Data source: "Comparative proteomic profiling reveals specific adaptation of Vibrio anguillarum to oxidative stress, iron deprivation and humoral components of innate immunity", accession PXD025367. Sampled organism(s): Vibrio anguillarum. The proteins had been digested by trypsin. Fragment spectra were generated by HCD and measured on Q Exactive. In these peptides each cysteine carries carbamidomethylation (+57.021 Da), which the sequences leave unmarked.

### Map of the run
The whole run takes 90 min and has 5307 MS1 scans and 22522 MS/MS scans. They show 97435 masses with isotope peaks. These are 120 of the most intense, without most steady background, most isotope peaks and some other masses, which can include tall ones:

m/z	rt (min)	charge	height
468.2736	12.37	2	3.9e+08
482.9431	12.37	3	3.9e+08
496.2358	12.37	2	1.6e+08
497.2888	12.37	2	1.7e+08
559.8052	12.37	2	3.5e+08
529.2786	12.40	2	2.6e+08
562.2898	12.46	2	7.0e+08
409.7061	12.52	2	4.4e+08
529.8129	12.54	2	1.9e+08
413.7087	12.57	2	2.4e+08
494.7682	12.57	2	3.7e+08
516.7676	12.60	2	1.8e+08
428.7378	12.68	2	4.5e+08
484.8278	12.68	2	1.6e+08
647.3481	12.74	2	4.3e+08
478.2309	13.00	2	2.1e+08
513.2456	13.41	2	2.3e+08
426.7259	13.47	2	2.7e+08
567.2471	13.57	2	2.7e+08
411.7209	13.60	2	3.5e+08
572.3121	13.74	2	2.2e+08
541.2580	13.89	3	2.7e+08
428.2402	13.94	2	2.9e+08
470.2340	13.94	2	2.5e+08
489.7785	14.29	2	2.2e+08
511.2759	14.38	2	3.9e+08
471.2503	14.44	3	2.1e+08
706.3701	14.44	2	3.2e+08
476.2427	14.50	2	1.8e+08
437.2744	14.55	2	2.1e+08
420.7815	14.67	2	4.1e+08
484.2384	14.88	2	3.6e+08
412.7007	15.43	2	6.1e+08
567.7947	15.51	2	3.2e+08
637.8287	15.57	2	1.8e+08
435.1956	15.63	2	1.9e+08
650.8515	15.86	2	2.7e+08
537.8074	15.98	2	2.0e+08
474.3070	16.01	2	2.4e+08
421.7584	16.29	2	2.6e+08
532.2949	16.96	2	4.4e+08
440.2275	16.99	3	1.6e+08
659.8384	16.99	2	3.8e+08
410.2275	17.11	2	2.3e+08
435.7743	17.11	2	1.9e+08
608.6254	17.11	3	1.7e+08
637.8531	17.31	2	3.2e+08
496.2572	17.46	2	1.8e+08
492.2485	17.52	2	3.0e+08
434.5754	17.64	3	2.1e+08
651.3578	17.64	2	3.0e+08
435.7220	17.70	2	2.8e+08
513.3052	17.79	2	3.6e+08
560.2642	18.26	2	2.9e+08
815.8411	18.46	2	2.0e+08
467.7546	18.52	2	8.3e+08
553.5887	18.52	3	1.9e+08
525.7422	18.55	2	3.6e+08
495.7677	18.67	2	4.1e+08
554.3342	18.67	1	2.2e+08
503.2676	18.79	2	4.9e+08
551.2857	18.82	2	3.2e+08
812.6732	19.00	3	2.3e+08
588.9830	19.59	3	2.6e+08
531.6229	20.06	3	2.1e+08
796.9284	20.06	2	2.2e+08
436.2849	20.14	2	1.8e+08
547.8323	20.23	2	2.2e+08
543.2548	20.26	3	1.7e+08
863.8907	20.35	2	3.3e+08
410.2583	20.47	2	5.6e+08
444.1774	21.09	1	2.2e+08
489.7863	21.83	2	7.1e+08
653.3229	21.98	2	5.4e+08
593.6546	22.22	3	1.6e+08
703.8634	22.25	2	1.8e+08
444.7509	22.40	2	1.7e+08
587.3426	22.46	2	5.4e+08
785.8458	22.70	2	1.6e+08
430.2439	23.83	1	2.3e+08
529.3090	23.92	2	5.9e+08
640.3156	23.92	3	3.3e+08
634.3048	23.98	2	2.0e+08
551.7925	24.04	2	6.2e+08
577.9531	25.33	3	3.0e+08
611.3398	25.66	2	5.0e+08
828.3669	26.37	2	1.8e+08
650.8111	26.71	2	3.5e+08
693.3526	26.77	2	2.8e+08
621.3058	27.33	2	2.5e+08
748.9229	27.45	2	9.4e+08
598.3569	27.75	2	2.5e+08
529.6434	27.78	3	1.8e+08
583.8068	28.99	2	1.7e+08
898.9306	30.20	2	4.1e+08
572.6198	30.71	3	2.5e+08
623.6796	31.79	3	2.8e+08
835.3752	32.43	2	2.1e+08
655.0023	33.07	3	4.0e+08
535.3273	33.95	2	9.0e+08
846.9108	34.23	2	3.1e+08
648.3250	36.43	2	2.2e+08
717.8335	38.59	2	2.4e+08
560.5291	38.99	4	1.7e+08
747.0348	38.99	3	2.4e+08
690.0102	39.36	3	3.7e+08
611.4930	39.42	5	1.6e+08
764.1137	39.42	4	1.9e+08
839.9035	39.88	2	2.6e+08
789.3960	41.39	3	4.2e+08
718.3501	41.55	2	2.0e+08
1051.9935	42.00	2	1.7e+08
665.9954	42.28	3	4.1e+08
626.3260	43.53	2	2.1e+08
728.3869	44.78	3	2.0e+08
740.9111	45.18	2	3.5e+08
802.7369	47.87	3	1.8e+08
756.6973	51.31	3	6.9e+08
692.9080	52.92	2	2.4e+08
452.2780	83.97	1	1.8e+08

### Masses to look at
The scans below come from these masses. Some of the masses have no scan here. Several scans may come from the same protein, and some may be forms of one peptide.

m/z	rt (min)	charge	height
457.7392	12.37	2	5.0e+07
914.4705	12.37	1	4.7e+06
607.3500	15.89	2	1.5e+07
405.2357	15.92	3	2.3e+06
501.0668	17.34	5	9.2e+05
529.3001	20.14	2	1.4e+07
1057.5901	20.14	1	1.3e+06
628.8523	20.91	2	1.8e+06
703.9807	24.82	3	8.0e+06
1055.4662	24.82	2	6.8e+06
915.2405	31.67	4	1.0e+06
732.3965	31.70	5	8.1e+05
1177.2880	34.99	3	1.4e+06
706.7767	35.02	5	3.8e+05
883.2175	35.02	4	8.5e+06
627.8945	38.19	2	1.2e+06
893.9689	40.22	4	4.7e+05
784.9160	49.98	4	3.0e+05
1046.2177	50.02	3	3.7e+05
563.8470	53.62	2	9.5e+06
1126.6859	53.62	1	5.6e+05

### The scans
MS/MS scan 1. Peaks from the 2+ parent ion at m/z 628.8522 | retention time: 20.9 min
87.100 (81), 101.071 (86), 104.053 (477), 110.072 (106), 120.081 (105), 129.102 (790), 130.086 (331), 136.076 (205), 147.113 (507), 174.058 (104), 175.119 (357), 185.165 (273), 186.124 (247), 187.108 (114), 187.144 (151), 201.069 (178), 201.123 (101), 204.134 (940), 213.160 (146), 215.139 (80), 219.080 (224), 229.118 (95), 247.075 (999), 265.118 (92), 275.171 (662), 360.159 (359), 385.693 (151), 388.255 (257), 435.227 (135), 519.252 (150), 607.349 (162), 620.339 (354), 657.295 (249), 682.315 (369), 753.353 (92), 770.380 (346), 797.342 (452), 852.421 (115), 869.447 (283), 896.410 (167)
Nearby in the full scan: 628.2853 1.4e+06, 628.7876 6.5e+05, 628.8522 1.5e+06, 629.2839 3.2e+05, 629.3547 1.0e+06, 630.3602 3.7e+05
Proposed sequence: [Carbamyl]-RNDEVIVLAGK (0.60)
Fragment assignments:
y1-H2O: 129.102
y1-NH3: 130.086
y1: 147.113
VI-CO internal: 185.165
y2-H2O: 186.124
y2-NH3: 187.108
EV-CO internal: 201.123
y2: 204.134
VI internal: 213.160
EV internal: 229.118
y3: 275.171
b6^2: 385.693
y4: 388.255
b7^2: 435.227
p-NH3^2: 620.339
b5: 657.295
b6-NH3: 753.353
b6: 770.380
b7-NH3: 852.421
b7: 869.447

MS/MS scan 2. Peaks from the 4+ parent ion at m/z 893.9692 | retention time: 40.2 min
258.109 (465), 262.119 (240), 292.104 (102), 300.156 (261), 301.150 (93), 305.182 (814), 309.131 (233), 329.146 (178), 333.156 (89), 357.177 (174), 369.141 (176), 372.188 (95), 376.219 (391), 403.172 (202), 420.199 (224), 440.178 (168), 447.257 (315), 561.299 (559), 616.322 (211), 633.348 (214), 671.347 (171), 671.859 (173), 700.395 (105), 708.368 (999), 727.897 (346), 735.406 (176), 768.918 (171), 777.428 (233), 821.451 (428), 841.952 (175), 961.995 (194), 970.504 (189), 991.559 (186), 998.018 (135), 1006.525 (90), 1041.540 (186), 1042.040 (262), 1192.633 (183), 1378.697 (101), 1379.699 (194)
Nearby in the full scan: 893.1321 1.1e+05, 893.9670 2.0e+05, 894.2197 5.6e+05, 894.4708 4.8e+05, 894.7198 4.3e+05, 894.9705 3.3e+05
Proposed sequence: [Carbamyl]-HQKPVPALGQQGGIVEQEAAIDASNVAIFNAATGK (0.80)
Fragment assignments:
EQ internal: 258.109
FN internal: 262.119
b2-NH3: 292.104
AID internal: 300.156
SNV internal: 301.150
y3: 305.182
b2: 309.131
QEA internal: 329.146
FNA internal: 333.156
VEQ internal: 357.177
ASNV internal: 372.188
y4: 376.219
b3-NH3: 420.199
y5: 447.257
y6: 561.299
b5-NH3: 616.322
b5: 633.348
y7: 708.368
b14^2: 727.897
b15-NH3^2: 768.918
b15^2: 777.428
y8: 821.451
b16^2: 841.952
b18-NH3^2: 961.995
b18^2: 970.504
y10: 991.559
b20^2: 1041.540
b20^2 M+1: 1042.040
y12: 1192.633
y14: 1378.697

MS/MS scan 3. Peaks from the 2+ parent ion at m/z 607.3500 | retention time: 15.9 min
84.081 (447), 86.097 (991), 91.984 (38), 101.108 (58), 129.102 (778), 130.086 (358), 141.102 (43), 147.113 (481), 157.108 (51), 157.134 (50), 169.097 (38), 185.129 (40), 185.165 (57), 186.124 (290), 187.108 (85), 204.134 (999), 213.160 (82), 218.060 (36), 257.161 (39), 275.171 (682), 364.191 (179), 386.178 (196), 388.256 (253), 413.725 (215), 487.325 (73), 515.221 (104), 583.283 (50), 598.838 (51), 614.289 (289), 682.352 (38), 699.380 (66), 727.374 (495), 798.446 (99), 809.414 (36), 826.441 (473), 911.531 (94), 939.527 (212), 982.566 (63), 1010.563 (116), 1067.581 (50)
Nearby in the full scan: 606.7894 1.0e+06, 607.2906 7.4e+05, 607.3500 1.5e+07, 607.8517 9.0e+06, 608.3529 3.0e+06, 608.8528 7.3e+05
Proposed sequence: RNDEVIVLAGK (0.99)
Fragment assignments:
imm. K-NH3: 84.081
imm. L/I: 86.097
imm. K: 101.108
y1-H2O: 129.102
y1-NH3: 130.086
y1: 147.113
LA-CO internal: 157.134
LA internal: 185.129
VI-CO internal: 185.165
y2-H2O: 186.124
y2-NH3: 187.108
y2: 204.134
VI internal: 213.160
y3-H2O: 257.161
y3: 275.171
b6^2: 364.191
b3: 386.178
y4: 388.256
b7^2: 413.725
y5: 487.325
b4: 515.221
p-NH3^2: 598.838
b5: 614.289
a6: 699.380
b6: 727.374
a7: 798.446
b7-NH3: 809.414
b7: 826.441
a8: 911.531
b8: 939.527
a9: 982.566
b9: 1010.563
b10: 1067.581

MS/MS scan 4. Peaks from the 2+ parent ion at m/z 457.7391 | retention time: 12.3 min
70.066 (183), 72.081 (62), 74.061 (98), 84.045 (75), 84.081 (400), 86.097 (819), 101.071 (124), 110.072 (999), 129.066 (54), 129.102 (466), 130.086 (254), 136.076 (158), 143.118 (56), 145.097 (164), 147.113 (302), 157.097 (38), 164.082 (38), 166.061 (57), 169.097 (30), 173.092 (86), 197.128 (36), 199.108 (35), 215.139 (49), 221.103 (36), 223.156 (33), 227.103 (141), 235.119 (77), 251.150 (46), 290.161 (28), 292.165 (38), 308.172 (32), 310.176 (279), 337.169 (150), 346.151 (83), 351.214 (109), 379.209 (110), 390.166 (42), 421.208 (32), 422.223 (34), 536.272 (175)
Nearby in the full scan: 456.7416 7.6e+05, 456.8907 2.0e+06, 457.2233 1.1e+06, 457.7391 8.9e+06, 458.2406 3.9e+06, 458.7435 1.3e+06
Proposed sequence: AGIHPEYK (0.90)
Fragment assignments:
imm. P: 70.066
imm. E-H2O: 84.045
imm. K-NH3: 84.081
imm. L/I: 86.097
a2: 101.071
imm. H: 110.072
b2: 129.066
y1-H2O: 129.102
y1-NH3: 130.086
imm. Y: 136.076
y1: 147.113
PE-CO internal: 199.108
IH-CO internal: 223.156
PE internal: 227.103
HP internal: 235.119
IH internal: 251.150
y2-H2O: 292.165
GIH internal: 308.172
y2: 310.176
y5^2: 337.169
a4: 351.214
b4: 379.209
PEY internal: 390.166
y3-H2O: 421.208
y7^2: 422.223
y4: 536.272

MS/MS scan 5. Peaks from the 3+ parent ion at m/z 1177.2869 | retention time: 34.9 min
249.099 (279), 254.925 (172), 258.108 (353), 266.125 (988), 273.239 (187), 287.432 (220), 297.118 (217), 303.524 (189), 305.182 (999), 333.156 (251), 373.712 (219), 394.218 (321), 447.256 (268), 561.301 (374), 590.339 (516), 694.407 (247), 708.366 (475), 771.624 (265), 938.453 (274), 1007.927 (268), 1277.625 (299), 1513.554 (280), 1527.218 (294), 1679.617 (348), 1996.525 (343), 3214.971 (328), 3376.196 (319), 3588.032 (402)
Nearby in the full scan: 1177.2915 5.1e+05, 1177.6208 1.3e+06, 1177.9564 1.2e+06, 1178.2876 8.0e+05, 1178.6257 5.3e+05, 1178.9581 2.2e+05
Proposed sequence: HQKPVPALGQQGGIVEQEAAIDASNVAIFNAATGK (0.60)
Fragment assignments:
b2-NH3: 249.099
EQ internal: 258.108
b2: 266.125
y3: 305.182
FNA internal: 333.156
b3: 394.218
y5: 447.256
y6: 561.301
b5: 590.339
y7: 708.366

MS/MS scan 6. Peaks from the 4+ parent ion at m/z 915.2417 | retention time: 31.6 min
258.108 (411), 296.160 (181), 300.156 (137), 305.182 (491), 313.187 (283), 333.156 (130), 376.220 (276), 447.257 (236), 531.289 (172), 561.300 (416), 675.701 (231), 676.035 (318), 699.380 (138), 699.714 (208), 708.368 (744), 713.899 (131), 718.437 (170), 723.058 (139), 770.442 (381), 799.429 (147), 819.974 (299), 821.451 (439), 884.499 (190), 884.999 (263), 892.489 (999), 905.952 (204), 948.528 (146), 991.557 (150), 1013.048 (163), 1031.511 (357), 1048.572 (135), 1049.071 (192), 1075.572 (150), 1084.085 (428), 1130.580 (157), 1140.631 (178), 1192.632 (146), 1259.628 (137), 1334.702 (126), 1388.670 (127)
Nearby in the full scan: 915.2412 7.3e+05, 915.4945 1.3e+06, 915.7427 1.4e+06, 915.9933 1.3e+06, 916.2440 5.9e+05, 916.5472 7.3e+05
Proposed sequence: KHQKPVPALGQQGGIVEQEAAIDASNVAIFNAATGK (0.99)
Fragment assignments:
EQ internal: 258.108
AID internal: 300.156
y3: 305.182
FNA internal: 333.156
y4: 376.220
y5: 447.257
y6: 561.300
b19^3: 675.701
b19^3 M+1: 676.035
b20^3: 699.380
b20^3 M+1: 699.714
y7: 708.368
b14^2: 713.899
b6: 718.437
b21^3: 723.058
b15^2: 770.442
b16^2: 819.974
y8: 821.451
b17^2: 884.499
b17^2 M+1: 884.999
y9: 892.489
b18^2: 948.528
y10: 991.557
b19^2: 1013.048
b20^2: 1048.572
b20^2 M+1: 1049.071
b21-NH3^2: 1075.572
b21^2: 1084.085
b22^2: 1140.631
y12: 1192.632
Likely also present: QAIQEEVSALNDELNR, 2+, precursor 914.96. Ions: b3 313.187, y4 531.289, y9 1031.511, y10 1130.580, y11 1259.628, y12 1388.670

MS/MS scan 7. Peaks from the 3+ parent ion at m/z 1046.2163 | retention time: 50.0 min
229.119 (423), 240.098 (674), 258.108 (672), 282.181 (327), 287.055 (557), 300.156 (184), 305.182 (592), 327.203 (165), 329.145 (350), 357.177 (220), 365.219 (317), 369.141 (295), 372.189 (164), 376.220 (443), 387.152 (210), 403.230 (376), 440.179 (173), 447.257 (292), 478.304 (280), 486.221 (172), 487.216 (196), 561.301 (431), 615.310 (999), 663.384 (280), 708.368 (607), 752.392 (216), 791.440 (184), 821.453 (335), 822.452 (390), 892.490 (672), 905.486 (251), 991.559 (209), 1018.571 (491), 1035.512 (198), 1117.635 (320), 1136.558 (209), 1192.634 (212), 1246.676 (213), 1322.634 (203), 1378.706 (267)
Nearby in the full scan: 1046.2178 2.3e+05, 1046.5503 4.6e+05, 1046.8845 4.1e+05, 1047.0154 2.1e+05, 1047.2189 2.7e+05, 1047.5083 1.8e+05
Relative to scan 6, the neutral mass is about 521.31 Da lighter. The peaks in common include that scan's y4, y5, y6, y7, y8, y9, y10 and y12.
Proposed sequence: PVPALGQQGGIVEQEAAIDASNVAIFNAATGK (0.99)
Fragment assignments:
VE internal: 229.119
EQ-H2O internal: 240.098
EQ internal: 258.108
PAL internal: 282.181
AID internal: 300.156
y3: 305.182
GGIV internal: 327.203
QEA internal: 329.145
VEQ internal: 357.177
b4: 365.219
EQE-H2O internal: 369.141
ASNV internal: 372.189
y4: 376.220
EQE internal: 387.152
y5: 447.257
b5: 478.304
VEQE internal: 486.221
y6: 561.301
b7: 663.384
y7: 708.368
b8: 791.440
y8: 821.453
y9: 892.490
b10: 905.486
y10: 991.559
b11: 1018.571
b12: 1117.635
y12: 1192.634
b13: 1246.676
y14: 1378.706

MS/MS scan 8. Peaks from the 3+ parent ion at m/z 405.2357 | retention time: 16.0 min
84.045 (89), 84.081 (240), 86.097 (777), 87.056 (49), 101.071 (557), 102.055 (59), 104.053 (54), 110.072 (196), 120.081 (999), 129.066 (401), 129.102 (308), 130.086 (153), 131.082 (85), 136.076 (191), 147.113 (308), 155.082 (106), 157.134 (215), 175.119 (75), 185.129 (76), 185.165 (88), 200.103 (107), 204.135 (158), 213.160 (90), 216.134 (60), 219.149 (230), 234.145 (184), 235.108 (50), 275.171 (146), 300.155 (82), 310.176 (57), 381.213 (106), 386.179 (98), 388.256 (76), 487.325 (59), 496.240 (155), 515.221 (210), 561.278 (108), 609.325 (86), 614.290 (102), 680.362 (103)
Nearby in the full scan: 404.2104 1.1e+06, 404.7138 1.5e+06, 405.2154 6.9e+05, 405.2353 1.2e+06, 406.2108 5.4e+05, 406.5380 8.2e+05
The same neutral mass as scan 3, at another charge and at about the same time. Recurring here: that scan's b3, b4, b5, y1, y2, y3, y4 and y5.
Proposed sequence: RNDEVIVLAGK (0.99)
Fragment assignments:
imm. E-H2O: 84.045
imm. K-NH3: 84.081
imm. L/I: 86.097
imm. N: 87.056
imm. E: 102.055
y1-H2O: 129.102
y1-NH3: 130.086
y1: 147.113
y2: 204.135
y3: 275.171
b3: 386.179
y4: 388.256
y5: 487.325
b4: 515.221
b5: 614.290

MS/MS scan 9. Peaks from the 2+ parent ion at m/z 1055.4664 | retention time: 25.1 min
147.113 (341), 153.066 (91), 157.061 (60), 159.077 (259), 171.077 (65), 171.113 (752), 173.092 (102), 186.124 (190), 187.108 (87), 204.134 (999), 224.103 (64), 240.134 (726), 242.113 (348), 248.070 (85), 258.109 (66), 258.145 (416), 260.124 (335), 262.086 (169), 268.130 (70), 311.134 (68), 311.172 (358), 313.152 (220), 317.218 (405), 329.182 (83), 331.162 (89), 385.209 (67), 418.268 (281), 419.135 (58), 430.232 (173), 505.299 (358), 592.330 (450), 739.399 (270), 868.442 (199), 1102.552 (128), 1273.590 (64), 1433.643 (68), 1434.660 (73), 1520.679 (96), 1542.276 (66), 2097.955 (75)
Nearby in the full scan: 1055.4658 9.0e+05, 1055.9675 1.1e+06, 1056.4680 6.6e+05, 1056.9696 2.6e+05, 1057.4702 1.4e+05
Proposed sequence: AVSATCSCGNSFEFSSTLGK (0.99)
Fragment assignments:
y1: 147.113
SA internal: 159.077
b2: 171.113
AT internal: 173.092
y2-H2O: 186.124
y2-NH3: 187.108
y2: 204.134
b3-H2O: 240.134
SAT-H2O internal: 242.113
CS internal: 248.070
b3: 258.145
SAT internal: 260.124
TC internal: 262.086
b4-H2O: 311.172
y3: 317.218
b4: 329.182
y4: 418.268
SCGN internal: 419.135
b5: 430.232
y5: 505.299
y6: 592.330
y7: 739.399
y8: 868.442
y10: 1102.552
y13: 1433.643
y14: 1520.679

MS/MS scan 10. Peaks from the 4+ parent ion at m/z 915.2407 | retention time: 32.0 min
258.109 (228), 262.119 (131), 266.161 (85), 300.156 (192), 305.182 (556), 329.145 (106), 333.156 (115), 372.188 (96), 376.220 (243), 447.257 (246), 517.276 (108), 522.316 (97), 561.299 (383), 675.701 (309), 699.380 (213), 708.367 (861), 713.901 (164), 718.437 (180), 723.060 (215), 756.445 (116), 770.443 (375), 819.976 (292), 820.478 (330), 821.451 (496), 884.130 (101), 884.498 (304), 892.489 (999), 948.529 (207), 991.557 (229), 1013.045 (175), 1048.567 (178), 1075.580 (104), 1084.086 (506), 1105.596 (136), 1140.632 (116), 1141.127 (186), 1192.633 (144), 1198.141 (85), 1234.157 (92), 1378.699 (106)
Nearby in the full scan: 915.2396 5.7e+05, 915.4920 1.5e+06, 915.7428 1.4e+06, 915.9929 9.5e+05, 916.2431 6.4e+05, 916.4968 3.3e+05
The same precursor as scan 6 and at about the same time. The peaks in common include scan 6's y4, y5, y6, y7, y8, y9, y10 and y12.
Proposed sequence: KHQKPVPALGQQGGIVEQEAAIDASNVAIFNAATGK (0.99)
Fragment assignments:
EQ internal: 258.109
FN internal: 262.119
b2: 266.161
AID internal: 300.156
y3: 305.182
QEA internal: 329.145
FNA internal: 333.156
ASNV internal: 372.188
y4: 376.220
y5: 447.257
b4: 522.316
y6: 561.299
b19^3: 675.701
b20^3: 699.380
y7: 708.367
b14^2: 713.901
b6: 718.437
b21^3: 723.060
b15^2: 770.443
b16^2: 819.976
b16^2 M+1: 820.478
y8: 821.451
b17^2: 884.498
y9: 892.489
b18^2: 948.529
y10: 991.557
b19^2: 1013.045
b20^2: 1048.567
b21-NH3^2: 1075.580
b21^2: 1084.086
y11: 1105.596
b22^2: 1140.632
b22^2 M+1: 1141.127
y12: 1192.633
b23^2: 1198.141
y14: 1378.699

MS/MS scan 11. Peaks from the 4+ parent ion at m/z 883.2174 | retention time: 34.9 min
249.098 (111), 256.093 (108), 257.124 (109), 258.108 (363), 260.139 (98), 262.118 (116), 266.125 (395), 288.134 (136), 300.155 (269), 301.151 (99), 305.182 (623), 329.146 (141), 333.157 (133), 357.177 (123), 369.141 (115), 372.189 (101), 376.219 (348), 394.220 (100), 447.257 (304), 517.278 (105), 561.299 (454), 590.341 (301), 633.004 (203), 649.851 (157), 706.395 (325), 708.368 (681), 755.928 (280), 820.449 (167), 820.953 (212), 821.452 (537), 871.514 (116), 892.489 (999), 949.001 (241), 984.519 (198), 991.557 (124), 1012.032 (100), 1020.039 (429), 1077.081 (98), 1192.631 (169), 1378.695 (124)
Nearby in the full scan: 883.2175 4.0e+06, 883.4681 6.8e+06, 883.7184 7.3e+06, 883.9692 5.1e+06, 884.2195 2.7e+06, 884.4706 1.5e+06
Against scan 10, this peptide measures about 128.09 Da lighter. Shared peaks include that scan's y5, y6, y7, y8, y9, y10, y12 and y14. Moved by the same mass, divided by the ion's charge: that scan's b4 to 394.220 (b3 here), b6 to 590.341 (b5 here), b14^2 to 649.851 (b13^2 here), b15^2 to 706.395 (b14^2 here), b16^2 to 755.928 (b15^2 here).
Proposed sequence: HQKPVPALGQQGGIVEQEAAIDASNVAIFNAATGK (0.99)
Fragment assignments:
b2-NH3: 249.098
QQ internal: 257.124
EQ internal: 258.108
FN internal: 262.118
b2: 266.125
AID internal: 300.155
SNV internal: 301.151
y3: 305.182
QEA internal: 329.146
FNA internal: 333.157
VEQ internal: 357.177
ASNV internal: 372.189
y4: 376.219
b3: 394.220
y5: 447.257
y6: 561.299
b5: 590.341
b18^3: 633.004
b13^2: 649.851
b14^2: 706.395
y7: 708.368
b15^2: 755.928
b16^2: 820.449
b16^2 M+1: 820.953
y8: 821.452
b8: 871.514
y9: 892.489
b18^2: 949.001
b19^2: 984.519
y10: 991.557
b20^2: 1020.039
y12: 1192.631
y14: 1378.695

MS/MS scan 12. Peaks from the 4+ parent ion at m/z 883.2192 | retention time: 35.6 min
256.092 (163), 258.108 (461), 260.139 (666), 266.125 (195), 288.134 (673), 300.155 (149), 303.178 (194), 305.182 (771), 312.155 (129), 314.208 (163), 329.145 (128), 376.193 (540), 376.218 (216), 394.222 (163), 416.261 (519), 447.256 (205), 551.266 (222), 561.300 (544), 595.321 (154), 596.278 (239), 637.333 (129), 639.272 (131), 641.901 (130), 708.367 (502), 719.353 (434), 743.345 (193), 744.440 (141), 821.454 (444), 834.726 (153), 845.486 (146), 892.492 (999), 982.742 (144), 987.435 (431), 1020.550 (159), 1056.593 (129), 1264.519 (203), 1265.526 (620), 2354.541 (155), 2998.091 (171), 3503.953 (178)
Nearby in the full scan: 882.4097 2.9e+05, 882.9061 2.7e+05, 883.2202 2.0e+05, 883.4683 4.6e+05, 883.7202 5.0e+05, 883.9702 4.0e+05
Same precursor as scan 11. Recurring here: that scan's b3, y3, y4, y5, y6, y7, y8 and y9.
Proposed sequence: HQKPVPALGQQGGIVEQEAAIDASNVAIFNAATGK (0.90)
Fragment assignments:
b2: 266.125
AID internal: 300.155
y3: 305.182
QEA internal: 329.145
y4: 376.218
b3: 394.222
y5: 447.256
y6: 561.300
PALGQQ internal: 595.321
y7: 708.367
y8: 821.454
y9: 892.492
b10: 1056.593

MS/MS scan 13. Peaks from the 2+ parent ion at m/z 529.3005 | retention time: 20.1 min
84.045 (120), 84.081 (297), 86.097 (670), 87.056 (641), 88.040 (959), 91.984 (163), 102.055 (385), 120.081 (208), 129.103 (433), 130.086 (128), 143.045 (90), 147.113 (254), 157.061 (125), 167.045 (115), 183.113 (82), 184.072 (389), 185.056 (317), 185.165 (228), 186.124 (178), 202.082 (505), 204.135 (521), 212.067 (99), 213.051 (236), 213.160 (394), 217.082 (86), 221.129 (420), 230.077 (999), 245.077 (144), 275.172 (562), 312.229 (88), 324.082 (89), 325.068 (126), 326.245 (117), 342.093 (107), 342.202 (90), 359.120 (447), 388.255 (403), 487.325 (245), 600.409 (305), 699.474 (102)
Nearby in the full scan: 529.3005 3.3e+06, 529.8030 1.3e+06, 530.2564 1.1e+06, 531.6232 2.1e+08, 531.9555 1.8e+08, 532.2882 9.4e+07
Compared with scan 8, this peptide measures about 156.10 Da lighter. The peaks in common include that scan's y1, y2, y3, y4 and y5. Shifted by that mass: scan 8's b3 to 230.077 (b2 here), b4 to 359.120 (b3 here).
Proposed sequence: NDEVIVLAGK (0.99)
Fragment assignments:
imm. E-H2O: 84.045
imm. K-NH3: 84.081
imm. L/I: 86.097
a1: 87.056
imm. D: 88.040
imm. E: 102.055
y1-H2O: 129.103
y1-NH3: 130.086
y1: 147.113
VI-CO internal: 185.165
y2-H2O: 186.124
a2: 202.082
y2: 204.135
b2-H2O: 212.067
b2-NH3: 213.051
VI internal: 213.160
DE-CO internal: 217.082
b2: 230.077
DE internal: 245.077
y3: 275.172
VIV internal: 312.229
IVL internal: 326.245
b3-NH3: 342.093
EVI internal: 342.202
b3: 359.120
y4: 388.255
y5: 487.325
y6: 600.409
y7: 699.474

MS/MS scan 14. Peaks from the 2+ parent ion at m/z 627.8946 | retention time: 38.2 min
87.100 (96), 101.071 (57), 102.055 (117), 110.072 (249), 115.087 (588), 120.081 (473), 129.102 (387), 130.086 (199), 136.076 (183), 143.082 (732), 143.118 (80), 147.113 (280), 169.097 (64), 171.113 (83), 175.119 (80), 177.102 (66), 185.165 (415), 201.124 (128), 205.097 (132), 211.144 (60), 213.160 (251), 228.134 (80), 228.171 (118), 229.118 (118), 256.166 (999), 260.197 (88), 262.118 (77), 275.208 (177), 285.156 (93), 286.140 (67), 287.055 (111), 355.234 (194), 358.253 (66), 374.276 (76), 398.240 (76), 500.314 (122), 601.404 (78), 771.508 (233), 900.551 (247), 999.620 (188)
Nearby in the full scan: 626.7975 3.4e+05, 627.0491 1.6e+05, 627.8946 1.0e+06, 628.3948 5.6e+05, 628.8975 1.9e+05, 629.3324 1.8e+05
Proposed sequence: [Carbamyl]-VIVEGINLVKK (0.85)
Fragment assignments:
imm. E: 102.055
a1: 115.087
y1-H2O: 129.102
y1-NH3: 130.086
b1: 143.082
GI-CO internal: 143.118
y1: 147.113
GI internal: 171.113
IV-CO internal: 185.165
VE-CO internal: 201.124
IV internal: 213.160
IN internal: 228.134
a2: 228.171
VE internal: 229.118
b2: 256.166
y2: 275.208
GIN internal: 285.156
VEG internal: 286.140
b3: 355.234
y3: 374.276
GINL internal: 398.240
y9^2: 500.314
y5: 601.404
y7: 771.508
y8: 900.551
y9: 999.620

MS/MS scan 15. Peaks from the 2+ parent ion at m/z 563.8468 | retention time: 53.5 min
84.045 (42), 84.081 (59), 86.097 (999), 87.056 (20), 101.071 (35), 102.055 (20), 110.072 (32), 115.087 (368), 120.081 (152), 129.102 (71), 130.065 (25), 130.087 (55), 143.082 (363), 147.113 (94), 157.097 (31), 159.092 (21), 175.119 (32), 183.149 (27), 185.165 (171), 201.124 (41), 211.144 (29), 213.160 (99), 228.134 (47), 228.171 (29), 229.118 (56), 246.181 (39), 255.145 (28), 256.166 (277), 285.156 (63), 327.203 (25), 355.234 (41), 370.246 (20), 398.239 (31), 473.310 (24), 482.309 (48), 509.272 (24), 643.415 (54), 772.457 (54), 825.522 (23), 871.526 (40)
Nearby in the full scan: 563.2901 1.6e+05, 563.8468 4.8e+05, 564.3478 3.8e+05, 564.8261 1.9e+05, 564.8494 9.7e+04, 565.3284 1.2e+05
Relative to scan 14, this peptide measures about 128.10 Da lighter. The peaks in common include scan 14's b1, b2, b3 and y1. Shifted by that mass: scan 14's y3 to 246.181 (y2 here), y5 to 473.310 (y4 here), y7 to 643.415 (y6 here), y8 to 772.457 (y7 here), y9 to 871.526 (y8 here).
Proposed sequence: [Carbamyl]-VIVEGINLVK (0.90)
Fragment assignments:
imm. E-H2O: 84.045
imm. K-NH3: 84.081
imm. L/I: 86.097
imm. N: 87.056
imm. E: 102.055
a1: 115.087
y1-H2O: 129.102
y1-NH3: 130.087
b1: 143.082
y1: 147.113
IV-CO internal: 185.165
VE-CO internal: 201.124
IV internal: 213.160
IN internal: 228.134
a2: 228.171
VE internal: 229.118
y2: 246.181
b2: 256.166
GIN internal: 285.156
NLV internal: 327.203
b3: 355.234
GINL internal: 398.239
y4: 473.310
y6: 643.415
y7: 772.457
y8: 871.526

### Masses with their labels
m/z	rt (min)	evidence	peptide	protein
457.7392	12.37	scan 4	AGIHPEYK	rpmE
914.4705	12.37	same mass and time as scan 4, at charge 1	AGIHPEYK	rpmE
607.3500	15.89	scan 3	RNDEVIVLAGK	rplX
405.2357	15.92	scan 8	RNDEVIVLAGK	rplX
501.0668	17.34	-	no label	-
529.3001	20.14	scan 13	NDEVIVLAGK	rplX
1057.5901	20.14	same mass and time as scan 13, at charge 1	NDEVIVLAGK	rplX
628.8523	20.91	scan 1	[Carbamyl]-RNDEVIVLAGK (uncertain)	rplX, if the peptide is right
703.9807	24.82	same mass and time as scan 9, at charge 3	AVSATCSCGNSFEFSSTLGK	rpmE
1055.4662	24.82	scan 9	AVSATCSCGNSFEFSSTLGK	rpmE
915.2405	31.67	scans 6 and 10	KHQKPVPALGQQGGIVEQEAAIDASNVAIFNAATGK	rplX
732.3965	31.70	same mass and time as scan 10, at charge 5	KHQKPVPALGQQGGIVEQEAAIDASNVAIFNAATGK	rplX
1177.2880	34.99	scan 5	HQKPVPALGQQGGIVEQEAAIDASNVAIFNAATGK (uncertain)	rplX, if the peptide is right
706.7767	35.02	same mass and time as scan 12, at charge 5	HQKPVPALGQQGGIVEQEAAIDASNVAIFNAATGK	rplX
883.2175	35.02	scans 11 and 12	HQKPVPALGQQGGIVEQEAAIDASNVAIFNAATGK	rplX
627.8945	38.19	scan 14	[Carbamyl]-VIVEGINLVKK	rplX
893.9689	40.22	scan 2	[Carbamyl]-HQKPVPALGQQGGIVEQEAAIDASNVAIFNAATGK (uncertain)	rplX, if the peptide is right
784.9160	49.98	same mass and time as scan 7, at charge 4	PVPALGQQGGIVEQEAAIDASNVAIFNAATGK	rplX
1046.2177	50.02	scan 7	PVPALGQQGGIVEQEAAIDASNVAIFNAATGK	rplX
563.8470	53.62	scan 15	[Carbamyl]-VIVEGINLVK	rplX
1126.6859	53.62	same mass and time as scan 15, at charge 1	[Carbamyl]-VIVEGINLVK	rplX

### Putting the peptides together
- Scans 3, 6, 7, 8, 10, 11, 12, 13, 14 and 15: 7 peptides of Large ribosomal subunit protein uL24 (rplX, A0A191W6I7). These scans cover residues 7-17 and 34-79 of its 105 residues. Scans 1, 2 and 5 may belong here too.
- Scans 4 and 9: 2 peptides of Large ribosomal subunit protein bL31 (rpmE, A0A191W6S7). These scans cover residues 3-30 of its 71 residues.